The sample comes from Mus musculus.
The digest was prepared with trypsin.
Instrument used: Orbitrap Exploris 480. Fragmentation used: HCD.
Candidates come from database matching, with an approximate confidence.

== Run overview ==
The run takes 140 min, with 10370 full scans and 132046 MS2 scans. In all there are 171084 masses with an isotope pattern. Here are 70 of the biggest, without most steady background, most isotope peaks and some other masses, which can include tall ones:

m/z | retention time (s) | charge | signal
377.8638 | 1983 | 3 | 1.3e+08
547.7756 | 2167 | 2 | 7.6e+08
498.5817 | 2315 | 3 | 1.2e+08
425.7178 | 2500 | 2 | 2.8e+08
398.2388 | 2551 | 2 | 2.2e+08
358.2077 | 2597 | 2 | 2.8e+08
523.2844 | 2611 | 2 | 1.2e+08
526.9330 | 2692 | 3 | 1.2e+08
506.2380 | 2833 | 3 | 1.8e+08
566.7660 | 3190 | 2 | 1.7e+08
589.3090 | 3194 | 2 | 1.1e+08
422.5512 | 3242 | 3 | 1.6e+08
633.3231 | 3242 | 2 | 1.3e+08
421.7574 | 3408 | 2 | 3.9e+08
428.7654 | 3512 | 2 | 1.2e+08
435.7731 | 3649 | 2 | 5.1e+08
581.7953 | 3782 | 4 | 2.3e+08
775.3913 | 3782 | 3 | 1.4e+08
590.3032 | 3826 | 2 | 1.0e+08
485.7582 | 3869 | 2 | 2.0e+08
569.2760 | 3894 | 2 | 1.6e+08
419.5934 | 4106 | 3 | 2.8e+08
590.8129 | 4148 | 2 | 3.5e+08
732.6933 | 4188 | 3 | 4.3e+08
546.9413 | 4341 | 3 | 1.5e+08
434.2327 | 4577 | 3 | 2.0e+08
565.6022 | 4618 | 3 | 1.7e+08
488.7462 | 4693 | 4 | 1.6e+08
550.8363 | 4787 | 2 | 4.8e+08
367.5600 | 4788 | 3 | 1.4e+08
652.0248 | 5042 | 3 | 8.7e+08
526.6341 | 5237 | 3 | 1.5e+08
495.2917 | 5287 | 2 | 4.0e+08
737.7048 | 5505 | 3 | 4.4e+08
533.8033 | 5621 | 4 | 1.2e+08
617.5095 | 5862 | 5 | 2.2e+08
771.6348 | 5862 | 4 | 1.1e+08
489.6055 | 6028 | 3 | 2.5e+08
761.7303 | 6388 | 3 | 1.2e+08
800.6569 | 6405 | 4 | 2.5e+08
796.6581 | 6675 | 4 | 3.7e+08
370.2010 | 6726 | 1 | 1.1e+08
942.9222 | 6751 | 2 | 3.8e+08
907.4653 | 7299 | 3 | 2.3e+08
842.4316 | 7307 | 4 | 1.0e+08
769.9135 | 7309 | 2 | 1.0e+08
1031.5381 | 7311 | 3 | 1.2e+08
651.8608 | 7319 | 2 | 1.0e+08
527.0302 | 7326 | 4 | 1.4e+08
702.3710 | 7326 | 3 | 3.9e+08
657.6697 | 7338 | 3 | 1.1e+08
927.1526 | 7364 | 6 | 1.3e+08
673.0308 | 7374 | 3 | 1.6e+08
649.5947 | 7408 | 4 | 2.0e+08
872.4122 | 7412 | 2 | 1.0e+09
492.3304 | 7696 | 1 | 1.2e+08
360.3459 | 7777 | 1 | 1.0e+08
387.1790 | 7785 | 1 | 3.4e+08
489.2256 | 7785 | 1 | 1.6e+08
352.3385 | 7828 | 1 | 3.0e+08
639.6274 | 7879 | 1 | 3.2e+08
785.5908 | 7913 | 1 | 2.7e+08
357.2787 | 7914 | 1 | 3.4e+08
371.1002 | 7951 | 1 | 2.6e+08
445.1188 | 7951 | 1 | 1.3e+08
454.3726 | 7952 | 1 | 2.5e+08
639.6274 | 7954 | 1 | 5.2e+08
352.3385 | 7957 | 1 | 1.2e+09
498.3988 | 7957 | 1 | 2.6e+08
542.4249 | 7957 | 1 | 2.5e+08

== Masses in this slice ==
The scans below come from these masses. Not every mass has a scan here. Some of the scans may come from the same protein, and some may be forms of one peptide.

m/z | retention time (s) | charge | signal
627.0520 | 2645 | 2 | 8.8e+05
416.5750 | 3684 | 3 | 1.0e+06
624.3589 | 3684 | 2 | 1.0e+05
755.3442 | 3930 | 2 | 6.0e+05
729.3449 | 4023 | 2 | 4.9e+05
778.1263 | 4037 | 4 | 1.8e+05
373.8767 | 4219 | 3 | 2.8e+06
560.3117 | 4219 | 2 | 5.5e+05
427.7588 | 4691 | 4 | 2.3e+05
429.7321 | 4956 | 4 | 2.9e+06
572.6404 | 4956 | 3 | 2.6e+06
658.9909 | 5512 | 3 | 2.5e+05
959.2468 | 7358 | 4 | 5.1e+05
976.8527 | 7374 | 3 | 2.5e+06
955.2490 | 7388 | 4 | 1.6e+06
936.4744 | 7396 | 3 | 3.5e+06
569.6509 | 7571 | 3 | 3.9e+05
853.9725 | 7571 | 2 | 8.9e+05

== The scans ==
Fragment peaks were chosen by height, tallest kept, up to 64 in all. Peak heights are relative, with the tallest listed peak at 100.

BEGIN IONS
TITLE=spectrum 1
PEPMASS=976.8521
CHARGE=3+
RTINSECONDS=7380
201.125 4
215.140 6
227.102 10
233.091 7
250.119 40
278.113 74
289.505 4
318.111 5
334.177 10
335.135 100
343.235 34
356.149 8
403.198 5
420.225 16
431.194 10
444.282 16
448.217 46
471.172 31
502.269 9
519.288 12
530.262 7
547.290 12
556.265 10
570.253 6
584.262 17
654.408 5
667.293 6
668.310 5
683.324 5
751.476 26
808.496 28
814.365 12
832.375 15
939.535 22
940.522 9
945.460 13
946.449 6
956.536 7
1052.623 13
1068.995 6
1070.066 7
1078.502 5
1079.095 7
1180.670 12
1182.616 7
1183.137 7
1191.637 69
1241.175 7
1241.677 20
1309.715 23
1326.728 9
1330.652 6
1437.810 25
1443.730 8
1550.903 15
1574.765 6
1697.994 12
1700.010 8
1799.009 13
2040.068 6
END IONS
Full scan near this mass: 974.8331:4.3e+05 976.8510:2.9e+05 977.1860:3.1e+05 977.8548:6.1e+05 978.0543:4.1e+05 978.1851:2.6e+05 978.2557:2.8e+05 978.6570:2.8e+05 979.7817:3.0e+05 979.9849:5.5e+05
Possible identities:
1. NYGLVPEEDITFIKEQIMGPPITPVK (very high)
Source protein: Deoxynucleoside triphosphate triphosphohydrolase SAMHD1 (Samhd1, Q60710)
Ion assignments:
ion	m/z
internal-IT	215.140
internal-PE	227.102
a2	250.119
b2	278.113
b3-NH3	318.111
internal-YGL	334.177
b3	335.135
y3	343.235
internal-PEE	356.149
a4	420.225
b4-NH3	431.194
y4	444.282
b4	448.217
internal-PEED	471.172
b5-NH3	530.262
b5	547.290
y6	654.408
y7	751.476
y8	808.496
y9	939.535
y17^2+	956.536
y10	1052.623
y19-NH3^2+	1070.066
y11	1180.670
y21-H2O^2+	1182.616
y21-NH3^2+	1183.137
y21^2+	1191.637
y22^2+	1241.175
y12	1309.715
y13	1437.810
y14	1550.903
y15	1697.994
y16	1799.009

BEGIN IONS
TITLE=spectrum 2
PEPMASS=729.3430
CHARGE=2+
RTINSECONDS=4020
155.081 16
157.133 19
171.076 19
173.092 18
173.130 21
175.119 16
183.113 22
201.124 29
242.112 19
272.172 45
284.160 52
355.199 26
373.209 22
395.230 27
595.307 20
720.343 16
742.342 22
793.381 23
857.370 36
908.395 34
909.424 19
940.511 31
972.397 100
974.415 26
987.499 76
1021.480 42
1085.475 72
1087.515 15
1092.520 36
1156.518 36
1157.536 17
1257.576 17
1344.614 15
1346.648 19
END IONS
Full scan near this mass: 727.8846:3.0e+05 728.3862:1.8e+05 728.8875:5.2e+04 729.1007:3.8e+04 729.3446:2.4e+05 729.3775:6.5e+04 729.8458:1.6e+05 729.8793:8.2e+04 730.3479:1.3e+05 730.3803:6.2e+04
Possible identities:
1. ISTAIDDM(ox)EAFTK (very high)
Source protein: Deoxynucleoside triphosphate triphosphohydrolase SAMHD1 (Samhd1, Q60710)
Ion assignments:
ion	m/z
internal-TA-H2O	155.081
internal-TA	173.092
a2	173.130
b2-H2O	183.113
b2	201.124
b3-H2O	284.160
b4-H2O	355.199
b4	373.209
y3	395.230
y5	595.307
parent-H2O^2+	720.343
y6	742.342
y7	857.370
y8-CH4SO	908.395
y8	972.397
b9-H2O	974.415
y9-CH4SO	1021.480
y9	1085.475
y10-CH4SO	1092.520
y10	1156.518
y11	1257.576
y12	1344.614

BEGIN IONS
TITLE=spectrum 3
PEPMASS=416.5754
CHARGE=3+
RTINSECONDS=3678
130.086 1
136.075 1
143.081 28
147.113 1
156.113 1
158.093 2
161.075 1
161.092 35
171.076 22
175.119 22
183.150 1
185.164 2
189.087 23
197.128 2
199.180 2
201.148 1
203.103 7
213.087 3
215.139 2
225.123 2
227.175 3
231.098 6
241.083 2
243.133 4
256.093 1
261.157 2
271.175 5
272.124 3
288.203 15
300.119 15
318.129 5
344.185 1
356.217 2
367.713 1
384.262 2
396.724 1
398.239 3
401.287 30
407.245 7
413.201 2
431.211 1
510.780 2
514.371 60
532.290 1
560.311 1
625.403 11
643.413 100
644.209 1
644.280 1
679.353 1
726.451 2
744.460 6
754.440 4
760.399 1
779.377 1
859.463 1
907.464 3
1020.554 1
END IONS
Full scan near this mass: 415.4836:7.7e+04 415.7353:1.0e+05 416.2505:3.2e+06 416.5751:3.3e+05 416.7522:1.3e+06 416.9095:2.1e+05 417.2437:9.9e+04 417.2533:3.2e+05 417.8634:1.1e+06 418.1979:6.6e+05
Possible identities:
1. KVLDIFRDNK (high)
Source protein: Deoxynucleoside triphosphate triphosphohydrolase SAMHD1 (Samhd1, Q60710)
Ion assignments:
ion	m/z
y1-NH3	130.086
y1	147.113
y2	261.157
y6^2+	396.724
y8^2+	510.780
y4	532.290
y9^2+	560.311
y5	679.353
y7	907.464
y8	1020.554

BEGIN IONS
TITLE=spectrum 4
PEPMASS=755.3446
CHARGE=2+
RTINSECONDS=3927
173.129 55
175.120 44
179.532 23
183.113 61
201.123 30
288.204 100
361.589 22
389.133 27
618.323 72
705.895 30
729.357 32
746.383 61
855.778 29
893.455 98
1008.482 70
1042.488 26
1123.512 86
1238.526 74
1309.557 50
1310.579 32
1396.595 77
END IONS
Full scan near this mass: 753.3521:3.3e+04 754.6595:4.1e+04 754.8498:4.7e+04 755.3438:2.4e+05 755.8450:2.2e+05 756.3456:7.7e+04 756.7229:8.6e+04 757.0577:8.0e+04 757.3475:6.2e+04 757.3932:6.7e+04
Possible identities:
1. LSADDDFQNTDLR (very high)
Source protein: Deoxynucleoside triphosphate triphosphohydrolase SAMHD1 (Samhd1, Q60710)
Ion assignments:
ion	m/z
a2	173.129
y1	175.120
b2-H2O	183.113
b2	201.123
y2	288.204
internal-SADD	389.133
y5	618.323
y6-NH3	729.357
y6	746.383
y7	893.455
y8	1008.482
y9	1123.512
y10	1238.526
y11	1309.557
y12	1396.595

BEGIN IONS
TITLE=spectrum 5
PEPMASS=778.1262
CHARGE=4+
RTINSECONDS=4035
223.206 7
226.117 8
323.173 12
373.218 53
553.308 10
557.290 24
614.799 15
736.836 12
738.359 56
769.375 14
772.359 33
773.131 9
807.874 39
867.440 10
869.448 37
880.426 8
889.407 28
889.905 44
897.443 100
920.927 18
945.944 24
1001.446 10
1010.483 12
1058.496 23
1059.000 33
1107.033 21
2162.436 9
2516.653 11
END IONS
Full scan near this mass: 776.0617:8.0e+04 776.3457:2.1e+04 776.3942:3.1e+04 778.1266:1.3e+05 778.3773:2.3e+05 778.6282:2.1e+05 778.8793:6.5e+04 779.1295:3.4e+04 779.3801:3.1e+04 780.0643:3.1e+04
Possible identities:
1. IRGPEESQPPQLYAAEDDETPAARDPTR (high)
Source protein: Exosome complex component MTR3 (Exosc6, Q8BTW3)
Ion assignments:
ion	m/z
internal-QP	226.117
internal-QPP	323.173
y3	373.218
b5	553.308
y10^2+	557.290
y11^2+	614.799
y13^2+	736.836
y20^3+	738.359
b7	769.375
y14^2+	772.359
y15^2+	807.874
a8	869.448
b8-NH3	880.426
y16^2+	889.407
y16^2+ 13C	889.905
b8	897.443
y17^2+	945.944
y18-NH3^2+	1001.446
y19^2+	1058.496
y19^2+ 13C	1059.000
y20^2+	1107.033

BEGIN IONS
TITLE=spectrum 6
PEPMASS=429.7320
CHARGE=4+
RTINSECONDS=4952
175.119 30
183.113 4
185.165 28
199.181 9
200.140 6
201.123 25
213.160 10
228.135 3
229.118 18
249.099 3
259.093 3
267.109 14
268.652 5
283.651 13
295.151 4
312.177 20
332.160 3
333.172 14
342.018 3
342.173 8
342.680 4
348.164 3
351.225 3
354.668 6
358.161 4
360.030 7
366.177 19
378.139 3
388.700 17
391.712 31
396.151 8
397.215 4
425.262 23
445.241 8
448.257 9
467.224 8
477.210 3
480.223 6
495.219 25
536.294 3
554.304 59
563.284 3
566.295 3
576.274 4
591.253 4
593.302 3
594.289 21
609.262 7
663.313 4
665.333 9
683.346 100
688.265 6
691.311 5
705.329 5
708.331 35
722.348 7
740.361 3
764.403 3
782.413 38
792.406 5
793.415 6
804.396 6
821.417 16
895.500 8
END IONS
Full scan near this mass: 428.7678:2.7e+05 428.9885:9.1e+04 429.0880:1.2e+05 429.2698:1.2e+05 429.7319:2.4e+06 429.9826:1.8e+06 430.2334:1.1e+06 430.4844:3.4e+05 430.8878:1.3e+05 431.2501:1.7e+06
Possible identities:
1. VEHEVNLLVEEIHR (very high)
Source protein: Costars family protein ABRACL (Abracl, Q4KML4)
Ion assignments:
ion	m/z
y1	175.119
internal-LV-CO	185.165
internal-NL-CO	200.140
a2	201.123
internal-LV	213.160
internal-NL	228.135
b2	229.118
internal-EH-H2O	249.099
internal-EE	259.093
internal-EH	267.109
y4-H2O^2+	268.652
y2-NH3	295.151
y2	312.177
y5-H2O^2+	333.172
y5^2+	342.173
b3-H2O	348.164
b6^2+	354.668
internal-VEE	358.161
b3	366.177
internal-EHE-H2O	378.139
y6^2+	391.712
internal-EHE	396.151
y3	425.262
y7^2+	448.257
a4	467.224
b4-H2O	477.210
internal-HEVN	480.223
b4	495.219
y4-H2O	536.294
y4	554.304
a5	566.295
b5-H2O	576.274
b5	594.289
y5-H2O	665.333
y5	683.346
b6-NH3	691.311
b6	708.331
y6-H2O	764.403
y6	782.413
a7	793.415
b7-NH3	804.396
b7	821.417
y7	895.500

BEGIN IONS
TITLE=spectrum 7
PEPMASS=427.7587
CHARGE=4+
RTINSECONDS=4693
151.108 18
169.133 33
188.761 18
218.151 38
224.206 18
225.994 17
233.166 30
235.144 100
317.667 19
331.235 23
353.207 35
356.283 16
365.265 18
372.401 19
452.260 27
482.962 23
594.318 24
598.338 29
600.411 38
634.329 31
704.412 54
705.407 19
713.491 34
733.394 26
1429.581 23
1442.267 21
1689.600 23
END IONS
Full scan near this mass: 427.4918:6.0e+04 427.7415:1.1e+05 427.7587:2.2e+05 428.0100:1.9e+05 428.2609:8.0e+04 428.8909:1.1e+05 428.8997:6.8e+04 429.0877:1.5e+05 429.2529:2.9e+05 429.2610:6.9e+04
Possible identities:
1. YVPVKGDHVIGIVIAK (high)
Source protein: Exosome complex component RRP40 (Exosc3, Q7TQK4)
Ion assignments:
ion	m/z
y2	218.151
a2	235.144
y3	331.235
y6	600.411
internal-PVKGDH	634.329
y7	713.491

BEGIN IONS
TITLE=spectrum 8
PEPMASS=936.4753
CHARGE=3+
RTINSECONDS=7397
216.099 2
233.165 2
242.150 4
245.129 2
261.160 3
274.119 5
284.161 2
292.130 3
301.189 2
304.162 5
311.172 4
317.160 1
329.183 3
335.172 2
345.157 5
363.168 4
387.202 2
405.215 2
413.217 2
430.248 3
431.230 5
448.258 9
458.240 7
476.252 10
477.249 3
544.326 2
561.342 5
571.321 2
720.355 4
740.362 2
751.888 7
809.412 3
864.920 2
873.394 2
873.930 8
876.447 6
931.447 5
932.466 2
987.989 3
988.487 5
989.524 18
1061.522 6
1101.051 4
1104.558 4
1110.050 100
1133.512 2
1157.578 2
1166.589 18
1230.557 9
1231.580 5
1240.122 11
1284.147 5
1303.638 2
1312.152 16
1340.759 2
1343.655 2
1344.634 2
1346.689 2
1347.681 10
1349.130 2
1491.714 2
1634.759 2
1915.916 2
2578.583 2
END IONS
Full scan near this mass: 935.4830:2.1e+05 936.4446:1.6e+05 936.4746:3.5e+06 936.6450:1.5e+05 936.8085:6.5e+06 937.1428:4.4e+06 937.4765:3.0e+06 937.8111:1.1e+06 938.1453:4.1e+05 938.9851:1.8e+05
Possible identities:
1. IAGSFLPFLDEDRLEDLGVSSLEER (very high)
Source protein: Deoxynucleoside triphosphate triphosphohydrolase SAMHD1 (Samhd1, Q60710)
Ion assignments:
ion	m/z
internal-AGS	216.099
internal-FL-CO	233.165
b3	242.150
internal-PF	245.129
internal-FL	261.160
internal-GSF-H2O	274.119
internal-GSF	292.130
a4	301.189
y2	304.162
b4-H2O	311.172
y5^2+	317.160
b4	329.183
internal-AGSF	363.168
internal-GSFL	405.215
a5	448.258
b5-H2O	458.240
b5	476.252
b6-H2O	571.321
y6	720.355
y13^2+	751.888
y14^2+	809.412
y15-H2O^2+	864.920
y15^2+	873.930
y8	876.447
y16^2+	931.447
y17^2+	987.989
y17^2+ 13C	988.487
y9	989.524
y18^2+	1061.522
y19-H2O^2+	1101.051
y10	1104.558
y19^2+	1110.050
y20-H2O^2+	1157.578
y20^2+	1166.589
y21^2+	1240.122
y23-NH3^2+	1303.638
y23^2+	1312.152
y12	1346.689
y24^2+	1347.681

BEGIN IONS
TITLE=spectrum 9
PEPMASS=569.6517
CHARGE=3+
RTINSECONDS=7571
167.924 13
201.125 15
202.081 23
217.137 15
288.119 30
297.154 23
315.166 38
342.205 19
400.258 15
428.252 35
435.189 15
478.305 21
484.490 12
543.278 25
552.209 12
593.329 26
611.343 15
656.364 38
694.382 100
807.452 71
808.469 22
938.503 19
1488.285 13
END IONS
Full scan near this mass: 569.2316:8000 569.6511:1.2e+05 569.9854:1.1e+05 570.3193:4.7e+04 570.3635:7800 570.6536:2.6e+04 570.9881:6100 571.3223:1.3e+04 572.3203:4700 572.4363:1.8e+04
Possible identities:
1. ISNLIDIMITDAFLK (very high)
Source protein: Deoxynucleoside triphosphate triphosphohydrolase SAMHD1 (Samhd1, Q60710)
Ion assignments:
ion	m/z
b2	201.125
internal-SN	202.081
internal-TDA	288.119
b3-H2O	297.154
b3	315.166
internal-LID	342.205
a4	400.258
b4	428.252
internal-TDAF	435.189
y4	478.305
y5	593.329
b6	656.364
y6	694.382
y7	807.452
y8	938.503

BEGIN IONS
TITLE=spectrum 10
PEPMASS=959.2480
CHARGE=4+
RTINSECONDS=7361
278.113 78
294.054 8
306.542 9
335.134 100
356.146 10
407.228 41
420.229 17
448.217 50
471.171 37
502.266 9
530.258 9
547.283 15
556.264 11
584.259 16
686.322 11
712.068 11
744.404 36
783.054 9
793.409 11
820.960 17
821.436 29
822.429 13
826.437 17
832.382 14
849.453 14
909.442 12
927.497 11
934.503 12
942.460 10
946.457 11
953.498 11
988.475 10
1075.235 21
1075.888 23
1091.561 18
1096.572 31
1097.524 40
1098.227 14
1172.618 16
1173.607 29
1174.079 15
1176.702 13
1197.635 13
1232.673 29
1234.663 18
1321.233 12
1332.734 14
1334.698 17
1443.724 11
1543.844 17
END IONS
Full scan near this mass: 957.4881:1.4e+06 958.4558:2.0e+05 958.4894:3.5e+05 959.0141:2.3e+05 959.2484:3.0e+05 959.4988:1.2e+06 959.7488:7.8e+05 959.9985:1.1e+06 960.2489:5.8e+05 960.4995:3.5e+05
Compared with scan 1, this peptide measures about 905.43 Da heavier. The peaks in common include that scan's b2, b3, b4 and b5.
Possible identities:
1. NYGLVPEEDITFIKEQIM(ox)GPPITPVKDSLWPYK (high)
Source protein: Deoxynucleoside triphosphate triphosphohydrolase SAMHD1 (Samhd1, Q60710)
Ion assignments:
ion	m/z
b2	278.113
b3	335.134
internal-PEE	356.146
y3	407.228
b4	448.217
internal-PEED	471.171
b5-NH3	530.258
b5	547.283
y6	793.409
y14^2+	820.960
y15^2+	849.453
y28^3+	1096.572
b19^2+	1097.524
y10	1232.673
y13	1543.844

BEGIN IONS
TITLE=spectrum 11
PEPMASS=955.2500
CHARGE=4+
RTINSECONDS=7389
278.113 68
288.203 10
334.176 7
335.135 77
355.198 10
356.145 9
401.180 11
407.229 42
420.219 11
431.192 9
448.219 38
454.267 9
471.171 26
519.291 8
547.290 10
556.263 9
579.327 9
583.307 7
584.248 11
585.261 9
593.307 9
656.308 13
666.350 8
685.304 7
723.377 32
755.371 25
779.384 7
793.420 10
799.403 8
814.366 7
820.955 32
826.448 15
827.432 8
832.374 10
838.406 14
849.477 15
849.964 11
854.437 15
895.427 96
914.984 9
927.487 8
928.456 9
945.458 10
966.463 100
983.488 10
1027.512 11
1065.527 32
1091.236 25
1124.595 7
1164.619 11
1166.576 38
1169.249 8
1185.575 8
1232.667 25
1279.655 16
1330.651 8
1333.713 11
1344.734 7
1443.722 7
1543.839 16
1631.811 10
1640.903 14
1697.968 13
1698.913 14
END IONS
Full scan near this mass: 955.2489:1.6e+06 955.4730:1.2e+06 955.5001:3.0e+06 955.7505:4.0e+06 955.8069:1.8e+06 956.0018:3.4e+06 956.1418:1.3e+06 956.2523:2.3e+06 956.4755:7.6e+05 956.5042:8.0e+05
Against scan 10, this peptide measures about 15.99 Da lighter. Shared peaks include that scan's b3, b4, b5, y3, y6, y10, y13 and y14^2+. Shifted by that mass, divided by the ion's charge: that scan's y28^3+ to 1091.236.
Possible identities:
1. NYGLVPEEDITFIKEQIMGPPITPVKDSLWPYK (high)
Source protein: Deoxynucleoside triphosphate triphosphohydrolase SAMHD1 (Samhd1, Q60710)
Ion assignments:
ion	m/z
b2	278.113
internal-YGL	334.176
b3	335.135
internal-PEE	356.145
y3	407.229
b4-NH3	431.192
b4	448.219
internal-PEED	471.171
a5	519.291
b5	547.290
y4	593.307
internal-PEEDIT	685.304
b7-H2O	755.371
y6	793.420
y14^2+	820.955
y16^2+	914.984
y28^3+	1091.236
y10	1232.667
y11	1333.713
y23^2+	1344.734
y13	1543.839
y14	1640.903

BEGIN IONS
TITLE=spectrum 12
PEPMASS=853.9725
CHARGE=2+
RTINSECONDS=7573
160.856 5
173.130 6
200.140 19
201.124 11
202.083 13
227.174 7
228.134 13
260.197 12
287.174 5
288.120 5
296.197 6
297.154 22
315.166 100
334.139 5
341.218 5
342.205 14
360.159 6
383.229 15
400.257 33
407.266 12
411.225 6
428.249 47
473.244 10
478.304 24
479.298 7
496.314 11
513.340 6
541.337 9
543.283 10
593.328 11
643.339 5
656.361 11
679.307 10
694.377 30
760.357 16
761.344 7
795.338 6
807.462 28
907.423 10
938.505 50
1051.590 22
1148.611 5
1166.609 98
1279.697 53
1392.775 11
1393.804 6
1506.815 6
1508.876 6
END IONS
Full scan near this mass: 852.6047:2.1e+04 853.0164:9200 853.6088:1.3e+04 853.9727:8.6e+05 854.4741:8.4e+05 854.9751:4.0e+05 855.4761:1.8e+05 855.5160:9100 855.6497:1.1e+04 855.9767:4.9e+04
Same neutral mass as scan 9, in a different charge state and at about the same time. The peaks in common include scan 9's b3, b4, b6, y4, y5, y6, y7 and y8.
Possible identities:
1. ISNLIDIMITDAFLK (very high)
Source protein: Deoxynucleoside triphosphate triphosphohydrolase SAMHD1 (Samhd1, Q60710)
Ion assignments:
ion	m/z
a2	173.130
internal-NL-CO	200.140
b2	201.124
internal-SN	202.083
internal-LI	227.174
internal-NL	228.134
y2	260.197
a3	287.174
internal-TDA	288.120
b3-H2O	297.154
b3	315.166
internal-DAF	334.139
internal-NLI	341.218
internal-LID	342.205
internal-DIM	360.159
a4	400.257
y3	407.266
b4-NH3	411.225
b4	428.249
internal-IDIM	473.244
y4	478.304
a5	513.340
b5	541.337
y5	593.328
b6	656.361
y6	694.377
y7	807.462
y8	938.505
y9	1051.590
y10-H2O	1148.611
y10	1166.609
y11	1279.697
y12	1392.775
y13	1506.815

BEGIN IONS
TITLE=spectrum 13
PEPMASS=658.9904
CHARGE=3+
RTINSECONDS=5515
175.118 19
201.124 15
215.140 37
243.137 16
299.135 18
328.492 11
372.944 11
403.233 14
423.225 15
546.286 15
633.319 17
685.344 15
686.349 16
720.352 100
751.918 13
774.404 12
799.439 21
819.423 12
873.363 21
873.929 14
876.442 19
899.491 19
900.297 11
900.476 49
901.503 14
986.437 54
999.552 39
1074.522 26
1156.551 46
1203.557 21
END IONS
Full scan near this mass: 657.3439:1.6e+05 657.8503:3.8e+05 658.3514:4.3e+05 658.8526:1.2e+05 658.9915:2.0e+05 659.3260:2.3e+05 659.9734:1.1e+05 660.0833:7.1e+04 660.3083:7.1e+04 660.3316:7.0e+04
Against scan 8, this peptide measures about 832.45 Da lighter. Shared peaks include that scan's y6, y8 and y15^2+.
Possible identities:
1. LDEDRLEDLGVSSLEER (very high)
Source protein: Deoxynucleoside triphosphate triphosphohydrolase SAMHD1 (Samhd1, Q60710)
Ion assignments:
ion	m/z
y1	175.118
a2	201.124
y4	546.286
y5	633.319
y6	720.352
y7	819.423
y15^2+	873.929
y8	876.442
b8	986.437
b10	1156.551

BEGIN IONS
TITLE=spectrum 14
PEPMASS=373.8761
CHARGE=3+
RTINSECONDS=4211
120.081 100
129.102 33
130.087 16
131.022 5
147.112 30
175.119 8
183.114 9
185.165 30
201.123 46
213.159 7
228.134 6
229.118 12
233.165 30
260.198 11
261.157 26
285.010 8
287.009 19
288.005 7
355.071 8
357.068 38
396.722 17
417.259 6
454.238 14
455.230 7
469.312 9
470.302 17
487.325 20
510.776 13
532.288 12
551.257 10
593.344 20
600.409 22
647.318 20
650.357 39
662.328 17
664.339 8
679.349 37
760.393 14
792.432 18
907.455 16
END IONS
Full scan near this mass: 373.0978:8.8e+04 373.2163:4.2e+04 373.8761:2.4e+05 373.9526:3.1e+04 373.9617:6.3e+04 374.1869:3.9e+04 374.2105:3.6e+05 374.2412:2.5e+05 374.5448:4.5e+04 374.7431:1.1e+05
Compared with scan 3, this peptide measures about 128.10 Da lighter. Recurring here: scan 3's y1, y2, y4, y5, y6^2+, y7 and y8^2+.
Possible identities:
1. VLDIFRDNK (very high)
Source protein: Deoxynucleoside triphosphate triphosphohydrolase SAMHD1 (Samhd1, Q60710)
Ion assignments:
ion	m/z
immonium F	120.081
y1-H2O	129.102
y1-NH3	130.087
y1	147.112
a2	185.165
internal-LD-CO	201.123
b2	213.159
internal-LD	229.118
y2	261.157
y6^2+	396.722
internal-IFR	417.259
y7^2+	454.238
y8^2+	510.776
y4	532.288
y5-NH3	662.328
y5	679.349
y6	792.432
y7	907.455

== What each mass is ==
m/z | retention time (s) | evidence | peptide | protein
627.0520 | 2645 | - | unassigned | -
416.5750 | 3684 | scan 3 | KVLDIFRDNK | Samhd1
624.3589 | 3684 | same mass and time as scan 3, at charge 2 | KVLDIFRDNK | Samhd1
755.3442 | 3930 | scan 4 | LSADDDFQNTDLR | Samhd1
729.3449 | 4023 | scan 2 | ISTAIDDM(ox)EAFTK | Samhd1
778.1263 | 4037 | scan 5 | IRGPEESQPPQLYAAEDDETPAARDPTR | Exosc6
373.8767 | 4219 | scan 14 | VLDIFRDNK | Samhd1
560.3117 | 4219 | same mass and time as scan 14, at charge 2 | VLDIFRDNK | Samhd1
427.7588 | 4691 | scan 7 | YVPVKGDHVIGIVIAK | Exosc3
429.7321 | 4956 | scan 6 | VEHEVNLLVEEIHR | Abracl
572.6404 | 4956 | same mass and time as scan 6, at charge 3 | VEHEVNLLVEEIHR | Abracl
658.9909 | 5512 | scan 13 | LDEDRLEDLGVSSLEER | Samhd1
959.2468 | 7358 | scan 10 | NYGLVPEEDITFIKEQIM(ox)GPPITPVKDSLWPYK | Samhd1
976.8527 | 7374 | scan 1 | NYGLVPEEDITFIKEQIMGPPITPVK | Samhd1
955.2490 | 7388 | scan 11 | NYGLVPEEDITFIKEQIMGPPITPVKDSLWPYK | Samhd1
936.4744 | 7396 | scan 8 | IAGSFLPFLDEDRLEDLGVSSLEER | Samhd1
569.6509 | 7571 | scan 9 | ISNLIDIMITDAFLK | Samhd1
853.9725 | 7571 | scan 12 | ISNLIDIMITDAFLK | Samhd1

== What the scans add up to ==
- Scans 1, 2, 3, 4, 8, 9, 10, 11, 12, 13 and 14: 9 peptides of Deoxynucleoside triphosphate triphosphohydrolase SAMHD1 (Samhd1, Q60710). These scans cover residues 63-75, 95-129, 288-320, 421-435 and 452-464 of its 658 residues.